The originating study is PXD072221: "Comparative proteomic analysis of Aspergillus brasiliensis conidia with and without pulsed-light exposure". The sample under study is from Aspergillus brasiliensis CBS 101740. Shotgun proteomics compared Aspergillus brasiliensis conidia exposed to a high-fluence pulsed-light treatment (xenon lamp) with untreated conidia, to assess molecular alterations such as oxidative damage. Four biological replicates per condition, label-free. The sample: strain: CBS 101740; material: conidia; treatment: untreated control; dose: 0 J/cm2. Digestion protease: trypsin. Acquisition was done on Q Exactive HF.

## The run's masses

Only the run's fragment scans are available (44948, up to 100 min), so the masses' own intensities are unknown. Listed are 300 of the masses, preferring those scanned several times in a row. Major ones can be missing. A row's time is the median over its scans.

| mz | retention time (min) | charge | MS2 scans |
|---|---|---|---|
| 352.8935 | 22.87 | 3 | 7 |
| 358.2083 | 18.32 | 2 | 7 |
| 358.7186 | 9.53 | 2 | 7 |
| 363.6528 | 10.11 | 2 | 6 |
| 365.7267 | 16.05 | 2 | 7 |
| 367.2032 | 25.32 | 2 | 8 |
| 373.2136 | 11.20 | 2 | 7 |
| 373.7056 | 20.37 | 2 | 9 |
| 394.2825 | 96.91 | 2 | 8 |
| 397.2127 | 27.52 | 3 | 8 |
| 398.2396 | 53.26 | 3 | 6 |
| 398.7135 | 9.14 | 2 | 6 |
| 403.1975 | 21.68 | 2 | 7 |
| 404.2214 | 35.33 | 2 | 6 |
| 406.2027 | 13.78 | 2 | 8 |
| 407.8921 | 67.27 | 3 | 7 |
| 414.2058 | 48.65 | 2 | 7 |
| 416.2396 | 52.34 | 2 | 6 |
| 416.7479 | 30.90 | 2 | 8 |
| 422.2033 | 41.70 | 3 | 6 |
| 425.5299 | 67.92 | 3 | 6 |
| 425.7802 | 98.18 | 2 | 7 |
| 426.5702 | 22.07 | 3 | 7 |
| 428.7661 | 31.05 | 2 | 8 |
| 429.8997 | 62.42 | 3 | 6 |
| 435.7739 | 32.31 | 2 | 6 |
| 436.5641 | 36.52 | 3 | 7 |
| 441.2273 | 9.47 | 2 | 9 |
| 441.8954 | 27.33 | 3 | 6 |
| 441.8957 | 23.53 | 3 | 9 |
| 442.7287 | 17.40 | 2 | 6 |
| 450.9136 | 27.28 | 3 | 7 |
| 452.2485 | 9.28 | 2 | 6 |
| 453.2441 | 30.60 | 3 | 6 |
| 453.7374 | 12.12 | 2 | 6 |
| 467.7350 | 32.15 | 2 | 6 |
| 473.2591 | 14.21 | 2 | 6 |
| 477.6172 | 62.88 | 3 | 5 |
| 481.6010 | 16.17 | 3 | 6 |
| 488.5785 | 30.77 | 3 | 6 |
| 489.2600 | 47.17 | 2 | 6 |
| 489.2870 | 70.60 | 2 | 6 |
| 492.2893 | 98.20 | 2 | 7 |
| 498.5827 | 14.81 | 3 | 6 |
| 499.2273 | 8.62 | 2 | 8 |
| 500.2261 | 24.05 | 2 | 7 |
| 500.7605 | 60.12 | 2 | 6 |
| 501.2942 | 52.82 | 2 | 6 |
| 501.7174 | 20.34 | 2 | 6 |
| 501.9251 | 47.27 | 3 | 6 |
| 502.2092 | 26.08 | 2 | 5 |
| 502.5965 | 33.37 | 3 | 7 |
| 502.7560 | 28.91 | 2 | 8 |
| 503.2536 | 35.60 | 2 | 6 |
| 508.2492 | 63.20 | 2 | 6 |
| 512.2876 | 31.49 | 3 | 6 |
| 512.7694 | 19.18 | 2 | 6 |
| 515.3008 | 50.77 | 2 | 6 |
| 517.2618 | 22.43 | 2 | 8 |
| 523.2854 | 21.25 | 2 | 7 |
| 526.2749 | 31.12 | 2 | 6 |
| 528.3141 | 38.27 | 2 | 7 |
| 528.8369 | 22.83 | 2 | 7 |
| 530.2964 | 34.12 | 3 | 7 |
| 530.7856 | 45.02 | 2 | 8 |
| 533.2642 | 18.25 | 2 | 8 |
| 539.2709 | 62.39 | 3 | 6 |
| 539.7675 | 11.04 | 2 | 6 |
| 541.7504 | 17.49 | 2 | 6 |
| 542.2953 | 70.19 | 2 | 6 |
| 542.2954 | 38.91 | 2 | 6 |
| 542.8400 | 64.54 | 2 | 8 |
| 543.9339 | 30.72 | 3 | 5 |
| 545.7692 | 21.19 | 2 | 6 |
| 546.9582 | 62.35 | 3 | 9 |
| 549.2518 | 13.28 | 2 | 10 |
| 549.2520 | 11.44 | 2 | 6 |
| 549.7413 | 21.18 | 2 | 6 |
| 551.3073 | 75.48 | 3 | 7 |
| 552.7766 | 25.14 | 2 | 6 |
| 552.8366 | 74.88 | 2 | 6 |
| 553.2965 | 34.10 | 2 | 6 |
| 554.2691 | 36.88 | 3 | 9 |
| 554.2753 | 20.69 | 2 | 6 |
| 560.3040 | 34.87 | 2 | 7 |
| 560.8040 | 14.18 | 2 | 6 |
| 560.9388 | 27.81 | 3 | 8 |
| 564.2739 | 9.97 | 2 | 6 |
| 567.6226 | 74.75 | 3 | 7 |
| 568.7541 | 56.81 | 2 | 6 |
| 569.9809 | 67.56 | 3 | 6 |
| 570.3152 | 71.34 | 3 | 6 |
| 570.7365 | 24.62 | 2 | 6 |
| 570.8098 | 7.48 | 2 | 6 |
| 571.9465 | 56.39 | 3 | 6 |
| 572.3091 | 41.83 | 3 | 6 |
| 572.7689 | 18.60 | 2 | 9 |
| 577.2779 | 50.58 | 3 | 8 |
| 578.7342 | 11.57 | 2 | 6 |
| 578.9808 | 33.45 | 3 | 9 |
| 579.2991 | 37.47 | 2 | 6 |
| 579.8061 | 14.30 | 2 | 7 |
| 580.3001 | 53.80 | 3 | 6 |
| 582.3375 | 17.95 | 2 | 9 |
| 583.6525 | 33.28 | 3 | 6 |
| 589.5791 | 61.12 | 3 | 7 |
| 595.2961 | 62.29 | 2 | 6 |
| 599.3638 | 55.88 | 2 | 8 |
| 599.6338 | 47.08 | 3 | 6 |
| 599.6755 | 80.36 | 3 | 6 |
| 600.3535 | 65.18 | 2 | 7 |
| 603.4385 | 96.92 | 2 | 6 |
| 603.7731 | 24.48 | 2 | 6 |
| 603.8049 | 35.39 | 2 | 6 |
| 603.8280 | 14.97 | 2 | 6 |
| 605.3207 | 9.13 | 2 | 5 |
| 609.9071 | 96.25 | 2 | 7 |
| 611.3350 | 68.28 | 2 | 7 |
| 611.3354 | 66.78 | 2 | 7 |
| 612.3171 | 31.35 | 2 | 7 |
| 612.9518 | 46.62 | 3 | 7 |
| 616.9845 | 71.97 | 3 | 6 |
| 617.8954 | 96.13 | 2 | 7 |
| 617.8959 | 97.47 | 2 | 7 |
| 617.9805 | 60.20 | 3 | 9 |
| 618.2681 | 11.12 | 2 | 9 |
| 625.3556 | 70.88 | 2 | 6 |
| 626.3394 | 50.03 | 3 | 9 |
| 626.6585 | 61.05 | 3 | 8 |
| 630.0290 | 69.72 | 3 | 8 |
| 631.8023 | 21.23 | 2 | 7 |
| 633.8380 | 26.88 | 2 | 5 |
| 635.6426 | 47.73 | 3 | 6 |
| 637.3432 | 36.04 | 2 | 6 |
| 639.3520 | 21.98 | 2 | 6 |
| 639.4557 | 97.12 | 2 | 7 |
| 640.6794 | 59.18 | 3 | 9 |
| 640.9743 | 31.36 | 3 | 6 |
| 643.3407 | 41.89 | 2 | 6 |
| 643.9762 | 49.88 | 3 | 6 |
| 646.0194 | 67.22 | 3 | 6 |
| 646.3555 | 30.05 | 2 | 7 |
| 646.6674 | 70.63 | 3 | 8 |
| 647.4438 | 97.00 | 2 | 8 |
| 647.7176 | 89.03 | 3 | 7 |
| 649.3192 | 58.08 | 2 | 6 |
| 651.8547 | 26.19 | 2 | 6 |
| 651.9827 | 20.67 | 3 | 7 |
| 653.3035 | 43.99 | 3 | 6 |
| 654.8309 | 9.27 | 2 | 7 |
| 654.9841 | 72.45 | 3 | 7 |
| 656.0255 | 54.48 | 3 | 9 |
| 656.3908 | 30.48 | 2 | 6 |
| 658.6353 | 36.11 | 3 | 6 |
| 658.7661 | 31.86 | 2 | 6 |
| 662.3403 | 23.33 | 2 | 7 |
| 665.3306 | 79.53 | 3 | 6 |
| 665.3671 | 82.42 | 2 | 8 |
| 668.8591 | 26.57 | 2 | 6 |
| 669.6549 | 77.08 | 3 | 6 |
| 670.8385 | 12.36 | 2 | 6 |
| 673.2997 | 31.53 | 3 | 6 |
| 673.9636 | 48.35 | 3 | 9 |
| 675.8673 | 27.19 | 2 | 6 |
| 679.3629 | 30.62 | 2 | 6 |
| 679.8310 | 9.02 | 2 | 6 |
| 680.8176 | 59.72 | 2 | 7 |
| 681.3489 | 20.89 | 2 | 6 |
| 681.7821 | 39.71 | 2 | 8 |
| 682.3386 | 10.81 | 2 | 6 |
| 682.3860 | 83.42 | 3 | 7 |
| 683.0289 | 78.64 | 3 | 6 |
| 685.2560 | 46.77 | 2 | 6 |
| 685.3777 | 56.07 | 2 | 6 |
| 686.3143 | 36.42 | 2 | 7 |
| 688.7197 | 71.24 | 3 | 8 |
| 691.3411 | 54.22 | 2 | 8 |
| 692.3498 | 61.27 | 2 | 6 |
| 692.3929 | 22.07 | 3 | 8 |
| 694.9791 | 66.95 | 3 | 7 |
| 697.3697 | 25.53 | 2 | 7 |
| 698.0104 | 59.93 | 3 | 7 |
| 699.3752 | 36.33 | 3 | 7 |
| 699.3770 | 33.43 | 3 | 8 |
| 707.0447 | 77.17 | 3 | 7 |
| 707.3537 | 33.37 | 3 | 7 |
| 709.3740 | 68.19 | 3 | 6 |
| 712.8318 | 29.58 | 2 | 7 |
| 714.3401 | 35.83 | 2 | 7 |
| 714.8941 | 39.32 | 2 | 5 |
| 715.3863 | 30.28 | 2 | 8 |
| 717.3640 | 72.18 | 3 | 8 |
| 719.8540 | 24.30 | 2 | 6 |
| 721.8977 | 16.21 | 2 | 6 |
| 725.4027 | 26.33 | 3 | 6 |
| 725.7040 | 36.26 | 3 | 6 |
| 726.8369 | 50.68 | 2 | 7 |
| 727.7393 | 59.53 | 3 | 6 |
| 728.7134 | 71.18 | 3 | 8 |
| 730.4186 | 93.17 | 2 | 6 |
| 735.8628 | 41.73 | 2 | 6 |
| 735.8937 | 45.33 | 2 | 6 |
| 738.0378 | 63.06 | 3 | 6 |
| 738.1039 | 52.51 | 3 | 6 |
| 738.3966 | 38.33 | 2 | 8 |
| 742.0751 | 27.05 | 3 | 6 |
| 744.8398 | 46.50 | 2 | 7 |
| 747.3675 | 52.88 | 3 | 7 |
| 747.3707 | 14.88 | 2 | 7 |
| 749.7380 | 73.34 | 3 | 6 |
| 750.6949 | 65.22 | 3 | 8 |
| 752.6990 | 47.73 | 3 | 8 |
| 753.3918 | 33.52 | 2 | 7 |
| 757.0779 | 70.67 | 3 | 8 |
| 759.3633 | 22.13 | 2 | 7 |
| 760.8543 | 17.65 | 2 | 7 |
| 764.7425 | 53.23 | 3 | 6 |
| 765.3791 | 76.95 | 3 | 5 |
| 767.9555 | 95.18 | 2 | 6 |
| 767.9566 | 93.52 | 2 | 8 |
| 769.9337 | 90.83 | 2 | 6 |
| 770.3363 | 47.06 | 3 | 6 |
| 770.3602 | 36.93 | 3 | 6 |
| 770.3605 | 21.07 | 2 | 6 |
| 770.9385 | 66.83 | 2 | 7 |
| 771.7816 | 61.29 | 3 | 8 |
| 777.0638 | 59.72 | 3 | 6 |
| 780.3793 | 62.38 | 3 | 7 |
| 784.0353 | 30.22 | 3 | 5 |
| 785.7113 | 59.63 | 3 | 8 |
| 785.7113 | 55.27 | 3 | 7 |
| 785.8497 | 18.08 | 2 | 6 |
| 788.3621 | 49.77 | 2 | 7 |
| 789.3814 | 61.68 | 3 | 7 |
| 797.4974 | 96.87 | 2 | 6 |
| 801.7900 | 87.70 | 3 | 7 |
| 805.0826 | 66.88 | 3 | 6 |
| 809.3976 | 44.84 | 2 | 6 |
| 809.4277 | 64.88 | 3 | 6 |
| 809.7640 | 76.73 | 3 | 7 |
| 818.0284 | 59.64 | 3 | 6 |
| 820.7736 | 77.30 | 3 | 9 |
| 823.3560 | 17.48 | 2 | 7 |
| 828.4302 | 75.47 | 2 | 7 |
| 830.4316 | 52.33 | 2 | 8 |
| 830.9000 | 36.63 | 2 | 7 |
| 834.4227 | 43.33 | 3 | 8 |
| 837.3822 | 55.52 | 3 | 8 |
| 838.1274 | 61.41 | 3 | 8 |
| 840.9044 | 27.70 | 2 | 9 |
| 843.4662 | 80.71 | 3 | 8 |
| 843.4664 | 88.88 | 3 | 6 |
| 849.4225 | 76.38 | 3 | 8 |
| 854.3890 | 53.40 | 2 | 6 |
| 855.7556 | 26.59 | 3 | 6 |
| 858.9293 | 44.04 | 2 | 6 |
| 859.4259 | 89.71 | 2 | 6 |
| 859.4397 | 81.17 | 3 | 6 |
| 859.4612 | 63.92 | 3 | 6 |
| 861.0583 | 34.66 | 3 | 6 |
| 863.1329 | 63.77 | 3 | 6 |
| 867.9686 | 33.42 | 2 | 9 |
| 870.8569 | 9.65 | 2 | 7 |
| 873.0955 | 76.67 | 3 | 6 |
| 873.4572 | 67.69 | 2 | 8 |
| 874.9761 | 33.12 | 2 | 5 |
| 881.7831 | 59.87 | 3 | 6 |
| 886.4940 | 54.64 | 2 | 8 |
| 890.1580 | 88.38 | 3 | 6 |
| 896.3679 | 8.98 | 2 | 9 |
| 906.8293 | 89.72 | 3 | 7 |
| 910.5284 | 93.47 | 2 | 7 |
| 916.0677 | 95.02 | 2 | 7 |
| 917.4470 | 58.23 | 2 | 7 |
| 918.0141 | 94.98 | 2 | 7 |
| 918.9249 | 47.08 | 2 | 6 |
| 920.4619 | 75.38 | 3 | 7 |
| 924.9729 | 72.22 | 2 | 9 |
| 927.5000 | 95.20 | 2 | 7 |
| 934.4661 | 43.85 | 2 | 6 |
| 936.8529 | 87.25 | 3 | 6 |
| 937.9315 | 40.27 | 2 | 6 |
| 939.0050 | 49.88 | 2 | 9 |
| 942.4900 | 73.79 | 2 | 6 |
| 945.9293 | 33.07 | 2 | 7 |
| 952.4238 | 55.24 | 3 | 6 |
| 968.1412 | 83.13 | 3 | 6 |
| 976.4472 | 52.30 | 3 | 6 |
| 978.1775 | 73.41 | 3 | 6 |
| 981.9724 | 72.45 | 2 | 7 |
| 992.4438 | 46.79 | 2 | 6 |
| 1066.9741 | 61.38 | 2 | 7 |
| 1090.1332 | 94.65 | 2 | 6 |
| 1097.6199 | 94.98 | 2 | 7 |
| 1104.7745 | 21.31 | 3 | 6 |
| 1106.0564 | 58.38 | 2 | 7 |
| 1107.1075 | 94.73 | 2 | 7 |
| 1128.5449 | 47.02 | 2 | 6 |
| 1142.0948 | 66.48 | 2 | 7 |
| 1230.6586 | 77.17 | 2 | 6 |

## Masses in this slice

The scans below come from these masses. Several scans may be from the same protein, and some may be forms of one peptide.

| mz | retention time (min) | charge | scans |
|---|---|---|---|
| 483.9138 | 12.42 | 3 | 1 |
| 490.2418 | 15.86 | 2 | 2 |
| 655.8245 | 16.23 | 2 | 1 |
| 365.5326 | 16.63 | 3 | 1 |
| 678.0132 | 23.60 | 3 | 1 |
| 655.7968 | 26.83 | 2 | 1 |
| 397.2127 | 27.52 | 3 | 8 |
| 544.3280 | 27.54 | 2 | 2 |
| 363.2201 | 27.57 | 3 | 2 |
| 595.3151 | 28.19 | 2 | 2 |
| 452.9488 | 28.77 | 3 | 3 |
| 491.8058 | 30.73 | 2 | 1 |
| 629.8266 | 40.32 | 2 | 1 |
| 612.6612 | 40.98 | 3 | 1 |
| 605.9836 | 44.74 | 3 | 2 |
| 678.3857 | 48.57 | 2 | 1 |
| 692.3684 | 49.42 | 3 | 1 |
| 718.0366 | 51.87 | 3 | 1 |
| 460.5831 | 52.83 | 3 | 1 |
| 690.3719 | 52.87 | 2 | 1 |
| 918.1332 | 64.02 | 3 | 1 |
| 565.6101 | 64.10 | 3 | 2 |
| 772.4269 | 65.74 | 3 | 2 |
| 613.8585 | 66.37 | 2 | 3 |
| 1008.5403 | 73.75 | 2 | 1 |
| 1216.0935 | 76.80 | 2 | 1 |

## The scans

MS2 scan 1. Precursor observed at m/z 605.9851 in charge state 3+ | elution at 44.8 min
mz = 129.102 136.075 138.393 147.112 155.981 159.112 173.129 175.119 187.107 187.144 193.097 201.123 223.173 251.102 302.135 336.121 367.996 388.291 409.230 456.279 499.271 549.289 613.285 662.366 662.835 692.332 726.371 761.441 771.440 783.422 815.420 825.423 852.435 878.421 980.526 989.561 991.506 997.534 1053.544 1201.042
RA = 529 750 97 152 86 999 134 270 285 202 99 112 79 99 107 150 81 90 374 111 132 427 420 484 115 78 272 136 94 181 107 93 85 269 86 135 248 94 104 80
Match: SVDYGIKDIVIGM[Oxidation]PHR (prob. 0.99)
Explained peaks: 175.119 -> y1, 409.230 -> y3, 613.285 -> y5, 726.371 -> y6, 1053.544 -> y9, 815.420 -> y14(2+), 187.107 -> b2, 302.135 -> b3, 878.421 -> b8, 991.506 -> b9, 549.289 -> y5-64, 662.366 -> y6-64, 761.441 -> y7-64, 783.422 -> y14-64(2+), 159.112 -> a2, 456.279 -> KDIV internal, 136.075 -> imm(Y)

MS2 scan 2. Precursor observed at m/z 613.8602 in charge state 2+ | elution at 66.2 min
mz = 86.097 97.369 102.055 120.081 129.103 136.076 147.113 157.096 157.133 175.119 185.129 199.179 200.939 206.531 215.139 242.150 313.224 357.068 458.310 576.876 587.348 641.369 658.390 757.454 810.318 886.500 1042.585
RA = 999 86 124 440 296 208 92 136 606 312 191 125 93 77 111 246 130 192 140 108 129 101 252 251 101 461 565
Match: AIGVEVAEALVR (prob. 0.99)
Explained peaks: 175.119 -> y1, 458.310 -> y4, 587.348 -> y5, 658.390 -> y6, 757.454 -> y7, 886.500 -> y8, 1042.585 -> y10, 185.129 -> b2, 242.150 -> b3, 641.369 -> y6-17, 157.133 -> a2, 129.103 -> GV-28 internal, 157.096 -> GV internal, 86.097 -> imm(L/I), 102.055 -> imm(E)

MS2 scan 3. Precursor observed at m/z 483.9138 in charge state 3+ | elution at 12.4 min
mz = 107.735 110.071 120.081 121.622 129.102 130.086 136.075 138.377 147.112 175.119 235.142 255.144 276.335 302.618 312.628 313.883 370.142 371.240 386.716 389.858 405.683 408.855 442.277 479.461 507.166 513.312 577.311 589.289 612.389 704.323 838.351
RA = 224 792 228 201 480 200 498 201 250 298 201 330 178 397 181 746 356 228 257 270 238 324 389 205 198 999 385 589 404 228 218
Match: M[Oxidation]THHDTVVAAVPR (prob. 0.99)
Explained peaks: 175.119 -> y1, 371.240 -> y3, 442.277 -> y4, 513.312 -> y5, 612.389 -> y6, 370.142 -> b6(2+), 838.351 -> b7, 255.144 -> y2-17, 110.071 -> imm(H)

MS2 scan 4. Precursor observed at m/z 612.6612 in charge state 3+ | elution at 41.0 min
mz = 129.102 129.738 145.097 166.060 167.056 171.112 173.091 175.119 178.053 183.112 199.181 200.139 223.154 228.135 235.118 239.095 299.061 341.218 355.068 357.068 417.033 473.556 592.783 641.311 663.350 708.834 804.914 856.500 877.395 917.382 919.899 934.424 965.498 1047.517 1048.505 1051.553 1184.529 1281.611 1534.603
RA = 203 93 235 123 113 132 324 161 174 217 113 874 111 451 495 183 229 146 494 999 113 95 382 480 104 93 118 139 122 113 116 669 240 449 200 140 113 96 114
Match: NLILTPHIGGSTEEAQR (prob. 0.99)
Explained peaks: 175.119 -> y1, 877.395 -> y8, 934.424 -> y9, 1047.517 -> y10, 592.783 -> y11(2+), 1281.611 -> y12, 641.311 -> y12(2+), 804.914 -> y15(2+), 228.135 -> b2, 341.218 -> b3, 917.382 -> y9-17, 200.139 -> a2, 171.112 -> IG internal, 235.118 -> PH internal

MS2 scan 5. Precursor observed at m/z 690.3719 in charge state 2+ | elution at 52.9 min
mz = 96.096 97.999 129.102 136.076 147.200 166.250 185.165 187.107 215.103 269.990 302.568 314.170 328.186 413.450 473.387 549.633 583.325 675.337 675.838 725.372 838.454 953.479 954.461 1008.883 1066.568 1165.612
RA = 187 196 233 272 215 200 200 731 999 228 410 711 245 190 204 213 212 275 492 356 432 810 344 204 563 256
Match: DVVIDIVC[Carbamidomethyl]YRK (prob. 0.99)
Explained peaks: 725.372 -> y5, 838.454 -> y6, 953.479 -> y7, 1066.568 -> y8, 583.325 -> y9(2+), 215.103 -> b2, 314.170 -> b3, 129.102 -> y1-18, 187.107 -> a2, 328.186 -> VID internal, 136.076 -> imm(Y)

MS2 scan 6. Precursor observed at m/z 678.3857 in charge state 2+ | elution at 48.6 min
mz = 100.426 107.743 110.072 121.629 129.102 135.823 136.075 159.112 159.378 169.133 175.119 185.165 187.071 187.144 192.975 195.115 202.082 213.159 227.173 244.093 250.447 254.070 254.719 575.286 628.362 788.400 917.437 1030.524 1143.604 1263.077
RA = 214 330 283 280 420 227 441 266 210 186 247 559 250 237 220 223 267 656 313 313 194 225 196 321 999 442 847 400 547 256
Match: VLLLENVNQTGR (prob. 0.99)
Explained peaks: 175.119 -> y1, 575.286 -> y5, 788.400 -> y7, 917.437 -> y8, 1030.524 -> y9, 1143.604 -> y10, 213.159 -> b2, 185.165 -> a2

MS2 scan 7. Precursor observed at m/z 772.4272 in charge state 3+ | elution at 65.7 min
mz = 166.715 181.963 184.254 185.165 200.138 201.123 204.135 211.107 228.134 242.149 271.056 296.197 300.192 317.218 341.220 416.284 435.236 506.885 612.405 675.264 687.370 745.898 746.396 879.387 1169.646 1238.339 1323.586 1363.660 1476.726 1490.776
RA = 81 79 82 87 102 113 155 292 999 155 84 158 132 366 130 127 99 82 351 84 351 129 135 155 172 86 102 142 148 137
Match: VQLSLVANPSHLEAEDPVVLGK (prob. 0.90)
Explained peaks: 204.135 -> y2, 317.218 -> y3, 416.284 -> y4, 612.405 -> y6, 1169.646 -> y11, 1490.776 -> y14, 745.898 -> y14(2+), 228.134 -> b2, 341.220 -> b3, 300.192 -> y3-17, 211.107 -> b2-17, 200.138 -> a2, 201.123 -> LS internal, 242.149 -> QL internal, 296.197 -> PVV internal, 435.236 -> PSHL internal, 746.396 -> y14(2+) 13C

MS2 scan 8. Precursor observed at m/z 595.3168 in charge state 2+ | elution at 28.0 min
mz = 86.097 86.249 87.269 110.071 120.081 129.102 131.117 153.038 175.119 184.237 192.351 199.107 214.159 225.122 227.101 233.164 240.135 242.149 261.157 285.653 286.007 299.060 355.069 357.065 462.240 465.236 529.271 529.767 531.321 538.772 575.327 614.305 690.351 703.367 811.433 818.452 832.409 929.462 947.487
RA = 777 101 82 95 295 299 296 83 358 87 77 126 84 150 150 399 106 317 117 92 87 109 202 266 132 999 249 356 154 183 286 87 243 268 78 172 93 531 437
Match: IFPEGDKLDR (prob. 0.99)
Explained peaks: 175.119 -> y1, 531.321 -> y4, 703.367 -> y6, 832.409 -> y7, 929.462 -> y8, 465.236 -> y8(2+), 538.772 -> y9(2+), 261.157 -> b2, 529.767 -> y9-18(2+), 233.164 -> a2, 199.107 -> PE-28 internal, 227.101 -> PE internal, 86.097 -> imm(L/I), 120.081 -> imm(F)

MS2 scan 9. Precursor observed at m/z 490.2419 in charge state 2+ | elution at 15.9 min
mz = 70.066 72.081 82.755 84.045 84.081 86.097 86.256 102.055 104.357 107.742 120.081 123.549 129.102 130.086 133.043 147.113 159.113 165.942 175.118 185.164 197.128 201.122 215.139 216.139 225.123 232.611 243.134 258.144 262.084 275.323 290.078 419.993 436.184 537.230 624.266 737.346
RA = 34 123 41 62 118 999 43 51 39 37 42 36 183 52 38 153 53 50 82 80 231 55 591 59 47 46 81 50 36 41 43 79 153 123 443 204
Match: EIISTC[Carbamidomethyl]EK (prob. 0.99)
Explained peaks: 147.113 -> y1, 436.184 -> y3, 537.230 -> y4, 624.266 -> y5, 737.346 -> y6, 243.134 -> b2, 129.102 -> y1-18, 130.086 -> y1-17, 258.144 -> y2-18, 225.123 -> b2-18, 102.055 -> a1, 215.139 -> a2, 201.122 -> IS internal, 262.084 -> TC[Carbamidomethyl] internal, 290.078 -> C[Carbamidomethyl]E internal, 84.045 -> imm(E-18), 84.081 -> imm(K-17), 86.097 -> imm(L/I), 133.043 -> imm(C(cam))

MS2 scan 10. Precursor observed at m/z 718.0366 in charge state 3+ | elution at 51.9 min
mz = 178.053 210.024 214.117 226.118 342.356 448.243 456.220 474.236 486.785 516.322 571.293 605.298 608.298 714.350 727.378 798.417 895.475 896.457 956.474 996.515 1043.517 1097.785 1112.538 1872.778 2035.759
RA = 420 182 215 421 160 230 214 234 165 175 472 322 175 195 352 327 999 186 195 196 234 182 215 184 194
Match: VVAENNLSSELTPAGVGGGGAPR (prob. 0.90)
Explained peaks: 571.293 -> y7, 727.378 -> y9, 798.417 -> y10, 895.475 -> y11, 448.243 -> y11(2+), 996.515 -> y12, 1043.517 -> b10, 896.457 -> b9-18, 214.117 -> GVG internal, 226.118 -> PAG internal

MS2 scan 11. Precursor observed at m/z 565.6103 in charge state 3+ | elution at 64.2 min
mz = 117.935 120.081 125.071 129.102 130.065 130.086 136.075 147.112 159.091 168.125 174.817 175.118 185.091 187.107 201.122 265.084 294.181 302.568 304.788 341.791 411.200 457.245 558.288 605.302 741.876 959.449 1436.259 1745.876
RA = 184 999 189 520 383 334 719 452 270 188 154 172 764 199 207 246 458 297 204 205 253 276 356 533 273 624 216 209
Match: DPSSVHISWQTYFK (prob. 0.99)
Explained peaks: 147.112 -> y1, 294.181 -> y2, 457.245 -> y3, 558.288 -> y4, 959.449 -> y7, 605.302 -> y9(2+), 741.876 -> y12(2+), 129.102 -> y1-18, 130.086 -> y1-17, 185.091 -> a2, 187.107 -> SV internal, 201.122 -> IS internal, 411.200 -> SSVH internal, 120.081 -> imm(F), 136.075 -> imm(Y), 159.091 -> imm(W)

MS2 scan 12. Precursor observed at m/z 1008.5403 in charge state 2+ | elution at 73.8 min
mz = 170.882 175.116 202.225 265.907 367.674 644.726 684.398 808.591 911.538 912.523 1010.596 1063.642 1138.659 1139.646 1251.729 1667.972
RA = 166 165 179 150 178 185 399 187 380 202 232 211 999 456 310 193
Match: YVNEGTTLGAVNLPEVALR (prob. 0.90)
Explained peaks: 175.116 -> y1, 684.398 -> y6, 911.538 -> y8, 1010.596 -> y9, 1138.659 -> y11, 1251.729 -> y12, 1063.642 -> y10-18

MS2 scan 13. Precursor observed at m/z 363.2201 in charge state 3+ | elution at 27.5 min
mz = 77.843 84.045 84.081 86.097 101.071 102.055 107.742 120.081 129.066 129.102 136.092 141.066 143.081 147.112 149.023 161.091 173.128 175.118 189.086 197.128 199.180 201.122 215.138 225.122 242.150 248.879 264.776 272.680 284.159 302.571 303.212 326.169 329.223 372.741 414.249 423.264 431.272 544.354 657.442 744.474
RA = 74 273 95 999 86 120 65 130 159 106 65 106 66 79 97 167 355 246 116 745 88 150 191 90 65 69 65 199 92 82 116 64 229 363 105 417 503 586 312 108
Match: ELTSLIQKR (prob. 0.99)
Explained peaks: 175.118 -> y1, 303.212 -> y2, 431.272 -> y3, 544.354 -> y4, 272.680 -> y4(2+), 657.442 -> y5, 329.223 -> y5(2+), 744.474 -> y6, 372.741 -> y6(2+), 423.264 -> y7(2+), 414.249 -> y3-17, 225.122 -> b2-18, 326.169 -> b3-18, 102.055 -> a1, 215.138 -> a2, 161.091 -> TS-28 internal, 173.128 -> SL-28 internal, 189.086 -> TS internal, 201.122 -> SL internal, 242.150 -> IQ internal, 84.045 -> imm(E-18), 84.081 -> imm(K-17), 86.097 -> imm(L/I), 101.071 -> imm(Q)

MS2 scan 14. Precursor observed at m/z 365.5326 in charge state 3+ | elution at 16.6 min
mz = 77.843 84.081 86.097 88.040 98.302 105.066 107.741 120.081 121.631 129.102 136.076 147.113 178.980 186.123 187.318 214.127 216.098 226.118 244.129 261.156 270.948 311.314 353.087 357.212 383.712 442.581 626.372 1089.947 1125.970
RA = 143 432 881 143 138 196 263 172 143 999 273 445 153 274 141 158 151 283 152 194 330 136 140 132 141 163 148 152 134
Match: SQLDKYVNK (prob. 0.98)
Explained peaks: 147.113 -> y1, 261.156 -> y2, 383.712 -> y6(2+), 216.098 -> b2, 129.102 -> y1-18, 244.129 -> y2-17, 357.212 -> LDK internal, 84.081 -> imm(K-17), 86.097 -> imm(L/I), 88.040 -> imm(D), 136.076 -> imm(Y)

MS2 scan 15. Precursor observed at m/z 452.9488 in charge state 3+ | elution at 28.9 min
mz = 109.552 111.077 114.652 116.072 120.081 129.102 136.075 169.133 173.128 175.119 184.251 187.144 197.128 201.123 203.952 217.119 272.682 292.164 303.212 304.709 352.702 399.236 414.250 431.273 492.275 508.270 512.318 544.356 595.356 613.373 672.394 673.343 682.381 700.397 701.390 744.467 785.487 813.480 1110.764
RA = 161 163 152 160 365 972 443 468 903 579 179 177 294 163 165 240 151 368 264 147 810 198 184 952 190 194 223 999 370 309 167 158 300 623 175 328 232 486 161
Against scan 13, the neutral mass is about 269.19 Da heavier. Recurring here: scan 13's y1, y2, y3, y4, y4(2+) and y6.
Match: IRELTSLIQKR (prob. 0.99)
Explained peaks: 175.119 -> y1, 303.212 -> y2, 431.273 -> y3, 544.356 -> y4, 272.682 -> y4(2+), 744.467 -> y6, 399.236 -> b3, 512.318 -> b4, 613.373 -> b5, 700.397 -> b6, 813.480 -> b7, 414.250 -> y3-17, 595.356 -> b5-18, 682.381 -> b6-18, 785.487 -> a7, 173.128 -> SL-28 internal, 201.123 -> SL internal

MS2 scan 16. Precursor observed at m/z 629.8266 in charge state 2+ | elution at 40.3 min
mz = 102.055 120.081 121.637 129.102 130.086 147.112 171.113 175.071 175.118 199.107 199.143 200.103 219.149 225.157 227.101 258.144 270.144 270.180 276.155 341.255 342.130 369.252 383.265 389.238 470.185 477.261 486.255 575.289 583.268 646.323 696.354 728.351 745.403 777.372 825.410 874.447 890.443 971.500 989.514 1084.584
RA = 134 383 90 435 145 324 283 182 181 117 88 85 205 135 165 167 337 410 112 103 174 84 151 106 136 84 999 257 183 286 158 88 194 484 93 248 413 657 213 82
Match: SSLPEDQLIEK (prob. 0.90)
Explained peaks: 147.112 -> y1, 276.155 -> y2, 389.238 -> y3, 745.403 -> y6, 874.447 -> y7, 971.500 -> y8, 486.255 -> y8(2+), 1084.584 -> y9, 175.071 -> b2, 129.102 -> y1-18, 130.086 -> y1-17, 258.144 -> y2-18, 270.144 -> b3-18, 342.130 -> PED internal, 470.185 -> PEDQ internal, 583.268 -> PEDQL internal, 696.354 -> PEDQLI internal, 102.055 -> imm(E)

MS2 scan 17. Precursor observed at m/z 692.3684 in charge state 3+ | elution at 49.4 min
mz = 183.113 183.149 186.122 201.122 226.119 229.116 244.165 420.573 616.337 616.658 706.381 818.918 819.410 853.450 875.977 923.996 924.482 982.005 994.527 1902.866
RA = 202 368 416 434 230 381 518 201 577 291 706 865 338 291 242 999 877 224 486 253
Match: IDPLGIRGEAEAFGYNKPK (prob. 0.90)
Explained peaks: 244.165 -> y2, 706.381 -> y6, 853.450 -> y7, 924.482 -> y8, 818.918 -> y15(2+), 923.996 -> y17(2+), 229.116 -> b2, 201.122 -> a2

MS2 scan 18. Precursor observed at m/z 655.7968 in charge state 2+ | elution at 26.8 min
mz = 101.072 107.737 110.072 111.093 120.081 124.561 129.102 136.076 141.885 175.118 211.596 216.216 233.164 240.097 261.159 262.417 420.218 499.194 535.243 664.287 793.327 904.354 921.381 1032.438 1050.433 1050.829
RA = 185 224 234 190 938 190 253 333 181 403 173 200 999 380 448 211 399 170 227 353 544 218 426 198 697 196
Match: LFEQEEDASSR (prob. 0.99)
Explained peaks: 175.118 -> y1, 420.218 -> y4, 535.243 -> y5, 664.287 -> y6, 793.327 -> y7, 921.381 -> y8, 1050.433 -> y9, 261.159 -> b2, 904.354 -> y8-17, 233.164 -> a2, 101.072 -> imm(Q), 120.081 -> imm(F)

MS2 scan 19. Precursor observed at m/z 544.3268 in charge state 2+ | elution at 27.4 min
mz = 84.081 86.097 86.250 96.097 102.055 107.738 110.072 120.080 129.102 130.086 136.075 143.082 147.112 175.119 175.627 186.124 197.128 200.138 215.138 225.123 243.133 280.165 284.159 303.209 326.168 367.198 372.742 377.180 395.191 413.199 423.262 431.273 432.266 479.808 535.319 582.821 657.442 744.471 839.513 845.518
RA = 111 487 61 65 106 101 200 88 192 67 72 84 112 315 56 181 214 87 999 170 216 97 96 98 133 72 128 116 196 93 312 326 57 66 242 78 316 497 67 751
The same neutral mass as scan 13, at another charge and at about the same time. Shared peaks include scan 13's y1, y2, y3, y5, y6, y6(2+) and y7(2+).
Match: ELTSLIQKR (prob. 0.99)
Explained peaks: 175.119 -> y1, 303.209 -> y2, 431.273 -> y3, 657.442 -> y5, 744.471 -> y6, 372.742 -> y6(2+), 845.518 -> y7, 423.262 -> y7(2+), 479.808 -> y8(2+), 243.133 -> b2, 225.123 -> b2-18, 326.168 -> b3-18, 413.199 -> b4-18, 102.055 -> a1, 215.138 -> a2, 535.319 -> precursor-18(2+), 84.081 -> imm(K-17), 86.097 -> imm(L/I)

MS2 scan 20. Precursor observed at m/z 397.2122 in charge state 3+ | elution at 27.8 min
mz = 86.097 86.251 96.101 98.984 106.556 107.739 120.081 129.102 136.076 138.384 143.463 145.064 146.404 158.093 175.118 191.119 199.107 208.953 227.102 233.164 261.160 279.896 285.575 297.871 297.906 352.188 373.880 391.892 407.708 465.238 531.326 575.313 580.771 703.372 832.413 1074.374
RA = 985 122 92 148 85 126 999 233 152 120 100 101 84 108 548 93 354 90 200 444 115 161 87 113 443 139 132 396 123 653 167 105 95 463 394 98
The same neutral mass as scan 8, in a different charge state and at about the same time. The peaks in common include that scan's b2, y1, y4, y6, y7 and y8(2+).
Match: IFPEGDKLDR (prob. 0.99)
Explained peaks: 175.118 -> y1, 531.326 -> y4, 703.372 -> y6, 352.188 -> y6(2+), 832.413 -> y7, 465.238 -> y8(2+), 261.160 -> b2, 158.093 -> y1-17, 407.708 -> y7-18(2+), 233.164 -> a2, 199.107 -> PE-28 internal, 227.102 -> PE internal, 86.097 -> imm(L/I), 120.081 -> imm(F)

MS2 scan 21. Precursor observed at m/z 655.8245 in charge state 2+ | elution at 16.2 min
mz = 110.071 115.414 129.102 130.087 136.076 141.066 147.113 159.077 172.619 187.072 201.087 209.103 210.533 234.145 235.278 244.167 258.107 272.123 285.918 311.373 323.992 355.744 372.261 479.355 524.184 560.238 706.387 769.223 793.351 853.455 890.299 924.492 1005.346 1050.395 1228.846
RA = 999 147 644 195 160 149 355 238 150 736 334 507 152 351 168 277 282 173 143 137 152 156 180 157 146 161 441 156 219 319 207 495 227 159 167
Against scan 17, this peptide measures about 764.45 Da lighter. Shared peaks include scan 17's y2, y6, y7 and y8.
Match: GEAEAFGYNKPK (prob. 0.99)
Explained peaks: 147.113 -> y1, 244.167 -> y2, 372.261 -> y3, 706.387 -> y6, 853.455 -> y7, 924.492 -> y8, 187.072 -> b2, 258.107 -> b3, 129.102 -> y1-18, 130.087 -> y1-17, 159.077 -> a2, 272.123 -> AEA internal, 136.076 -> imm(Y)

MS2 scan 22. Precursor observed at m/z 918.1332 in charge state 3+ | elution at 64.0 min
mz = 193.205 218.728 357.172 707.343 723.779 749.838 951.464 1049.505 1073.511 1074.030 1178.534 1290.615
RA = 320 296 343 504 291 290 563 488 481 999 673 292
Match: VEQLHPFPWAQLKENLDSYPNAR (prob. 0.60)
Explained peaks: 707.343 -> y6, 1049.505 -> y9, 1178.534 -> y10, 951.464 -> y16(2+), 1073.511 -> y18(2+), 357.172 -> b3

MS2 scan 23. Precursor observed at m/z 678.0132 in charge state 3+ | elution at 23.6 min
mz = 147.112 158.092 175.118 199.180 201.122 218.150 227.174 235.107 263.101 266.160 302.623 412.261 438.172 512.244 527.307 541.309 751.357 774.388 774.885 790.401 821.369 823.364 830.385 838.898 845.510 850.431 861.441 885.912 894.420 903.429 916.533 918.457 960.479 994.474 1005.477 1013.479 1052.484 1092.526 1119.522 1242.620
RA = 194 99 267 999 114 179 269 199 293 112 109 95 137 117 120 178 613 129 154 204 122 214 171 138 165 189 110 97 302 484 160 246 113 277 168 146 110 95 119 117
Match: LIEEGTFTKEDIDEHKK (prob. 0.99)
Explained peaks: 147.112 -> y1, 412.261 -> y3, 541.309 -> y4, 1013.479 -> y8, 1242.620 -> y10, 774.388 -> y13(2+), 838.898 -> y14(2+), 903.429 -> y15(2+), 227.174 -> b2, 790.401 -> b7, 830.385 -> y14-17(2+), 894.420 -> y15-18(2+), 199.180 -> a2, 266.160 -> HK internal, 774.885 -> y13(2+) 13C

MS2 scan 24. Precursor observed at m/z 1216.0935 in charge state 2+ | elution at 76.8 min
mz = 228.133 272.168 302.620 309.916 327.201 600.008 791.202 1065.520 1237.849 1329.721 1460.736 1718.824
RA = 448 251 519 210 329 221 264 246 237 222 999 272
Match: NIVWAQEEPLNAGAWSYTQPR via the M+1 peak (prob. 0.85)
Explained peaks: 272.168 -> y2, 1065.520 -> y9, 1460.736 -> y13, 1718.824 -> y15, 228.133 -> b2, 327.201 -> b3

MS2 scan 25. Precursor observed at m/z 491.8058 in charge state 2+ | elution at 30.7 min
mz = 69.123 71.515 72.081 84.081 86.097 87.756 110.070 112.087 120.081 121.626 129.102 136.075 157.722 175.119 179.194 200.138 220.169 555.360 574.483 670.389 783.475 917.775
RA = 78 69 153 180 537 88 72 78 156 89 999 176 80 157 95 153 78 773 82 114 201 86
Match: AKIDPLGIR (prob. 0.99)
Explained peaks: 175.119 -> y1, 555.360 -> y5, 670.389 -> y6, 783.475 -> y7, 200.138 -> b2, 84.081 -> imm(K-17), 86.097 -> imm(L/I), 112.087 -> imm(R-17)

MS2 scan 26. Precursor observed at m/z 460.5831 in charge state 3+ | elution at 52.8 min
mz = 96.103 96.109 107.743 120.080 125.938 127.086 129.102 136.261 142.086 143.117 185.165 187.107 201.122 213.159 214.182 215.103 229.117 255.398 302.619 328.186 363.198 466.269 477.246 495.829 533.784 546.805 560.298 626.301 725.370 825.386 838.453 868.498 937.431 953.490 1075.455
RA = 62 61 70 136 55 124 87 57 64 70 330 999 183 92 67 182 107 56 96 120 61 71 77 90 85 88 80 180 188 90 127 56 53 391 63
Same neutral mass as scan 5, at another charge and at about the same time. The peaks in common include that scan's b2, y5, y6 and y7.
Match: DVVIDIVC[Carbamidomethyl]YRK (prob. 0.99)
Explained peaks: 466.269 -> y3, 626.301 -> y4, 725.370 -> y5, 363.198 -> y5(2+), 838.453 -> y6, 953.490 -> y7, 477.246 -> y7(2+), 533.784 -> y8(2+), 215.103 -> b2, 129.102 -> y1-18, 187.107 -> a2, 185.165 -> VI-28 internal, 201.122 -> ID-28 internal, 213.159 -> VI internal, 229.117 -> ID internal, 328.186 -> VID internal

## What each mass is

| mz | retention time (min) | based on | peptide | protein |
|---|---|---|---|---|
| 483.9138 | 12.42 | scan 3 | M[Oxidation]THHDTVVAAVPR | Protein phosphatase PP2A regulatory subunit B (A0A1L9UJE8) |
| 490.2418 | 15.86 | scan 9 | EIISTC[Carbamidomethyl]EK | 2-oxoglutarate dehydrogenase, mitochondrial (A0A1L9UH99) |
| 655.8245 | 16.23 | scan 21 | GEAEAFGYNKPK | 2-oxoglutarate dehydrogenase, mitochondrial (A0A1L9UH99) |
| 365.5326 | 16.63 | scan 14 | SQLDKYVNK | 2-oxoglutarate dehydrogenase, mitochondrial (A0A1L9UH99) |
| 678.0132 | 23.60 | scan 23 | LIEEGTFTKEDIDEHKK | 2-oxoglutarate dehydrogenase, mitochondrial (A0A1L9UH99) |
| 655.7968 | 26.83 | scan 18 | LFEQEEDASSR | Protein phosphatase PP2A regulatory subunit B (A0A1L9UJE8) |
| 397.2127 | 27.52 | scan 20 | IFPEGDKLDR | 2-oxoglutarate dehydrogenase, mitochondrial (A0A1L9UH99) |
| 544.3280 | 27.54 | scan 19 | ELTSLIQKR | 40S ribosomal protein S3 (A0A1L9UFR2) |
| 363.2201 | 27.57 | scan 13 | ELTSLIQKR | 40S ribosomal protein S3 (A0A1L9UFR2) |
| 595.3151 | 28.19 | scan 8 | IFPEGDKLDR | 2-oxoglutarate dehydrogenase, mitochondrial (A0A1L9UH99) |
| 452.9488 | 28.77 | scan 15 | IRELTSLIQKR | 40S ribosomal protein S3 (A0A1L9UFR2) |
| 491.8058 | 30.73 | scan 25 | AKIDPLGIR | 2-oxoglutarate dehydrogenase, mitochondrial (A0A1L9UH99) |
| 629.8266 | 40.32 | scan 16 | SSLPEDQLIEK | Phosphoglycerate dehydrogenase (A0A1L9UB71) |
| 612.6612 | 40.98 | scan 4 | NLILTPHIGGSTEEAQR | Phosphoglycerate dehydrogenase (A0A1L9UB71) |
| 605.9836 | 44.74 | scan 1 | SVDYGIKDIVIGM[Oxidation]PHR | 2-oxoglutarate dehydrogenase, mitochondrial (A0A1L9UH99) |
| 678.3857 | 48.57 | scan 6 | VLLLENVNQTGR | Phosphoglycerate dehydrogenase (A0A1L9UB71) |
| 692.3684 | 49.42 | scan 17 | IDPLGIRGEAEAFGYNKPK | 2-oxoglutarate dehydrogenase, mitochondrial (A0A1L9UH99) |
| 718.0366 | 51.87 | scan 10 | VVAENNLSSELTPAGVGGGGAPR | Protein phosphatase PP2A regulatory subunit B (A0A1L9UJE8) |
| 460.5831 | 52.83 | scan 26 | DVVIDIVC[Carbamidomethyl]YRK | 2-oxoglutarate dehydrogenase, mitochondrial (A0A1L9UH99) |
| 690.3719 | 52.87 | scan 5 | DVVIDIVC[Carbamidomethyl]YRK | 2-oxoglutarate dehydrogenase, mitochondrial (A0A1L9UH99) |
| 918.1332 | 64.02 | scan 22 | VEQLHPFPWAQLKENLDSYPNAR (uncertain) | 2-oxoglutarate dehydrogenase, mitochondrial (A0A1L9UH99), if the peptide is right |
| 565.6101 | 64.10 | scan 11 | DPSSVHISWQTYFK | 2-oxoglutarate dehydrogenase, mitochondrial (A0A1L9UH99) |
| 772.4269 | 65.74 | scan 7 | VQLSLVANPSHLEAEDPVVLGK | 2-oxoglutarate dehydrogenase, mitochondrial (A0A1L9UH99) |
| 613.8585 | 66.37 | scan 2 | AIGVEVAEALVR | Phosphoglycerate dehydrogenase (A0A1L9UB71) |
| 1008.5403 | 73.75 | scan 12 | YVNEGTTLGAVNLPEVALR | Phosphoglycerate dehydrogenase (A0A1L9UB71) |
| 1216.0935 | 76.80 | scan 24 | NIVWAQEEPLNAGAWSYTQPR via the M+1 peak | 2-oxoglutarate dehydrogenase, mitochondrial (A0A1L9UH99) |

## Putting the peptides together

- Scans 1, 5, 7, 8, 9, 11, 14, 17, 20, 21, 23, 24, 25 and 26: 12 peptides of 2-oxoglutarate dehydrogenase, mitochondrial (ASPBRDRAFT_43970, A0A1L9UH99). These scans cover residues 93-106, 171-191, 231-238, 323-338, 391-412, 526-536, 561-586, 833-842 and 976-996 of its 1053 residues. Scan 22 may belong here too.
- Scans 2, 4, 6, 12 and 16: 5 peptides of Phosphoglycerate dehydrogenase (ASPBRDRAFT_184765, A0A1L9UB71). These scans cover residues 67-78, 93-103 and 346-393 of its 490 residues.
- Scans 3, 10 and 18: 3 peptides of Protein phosphatase PP2A regulatory subunit B (ASPBRDRAFT_574647, A0A1L9UJE8). These scans cover residues 127-149, 166-178 and 277-287 of its 472 residues.
- Scans 13, 15 and 19: 2 peptides of 40S ribosomal protein S3 (ASPBRDRAFT_155391, A0A1L9UFR2). These scans cover residues 69-79 of its 266 residues.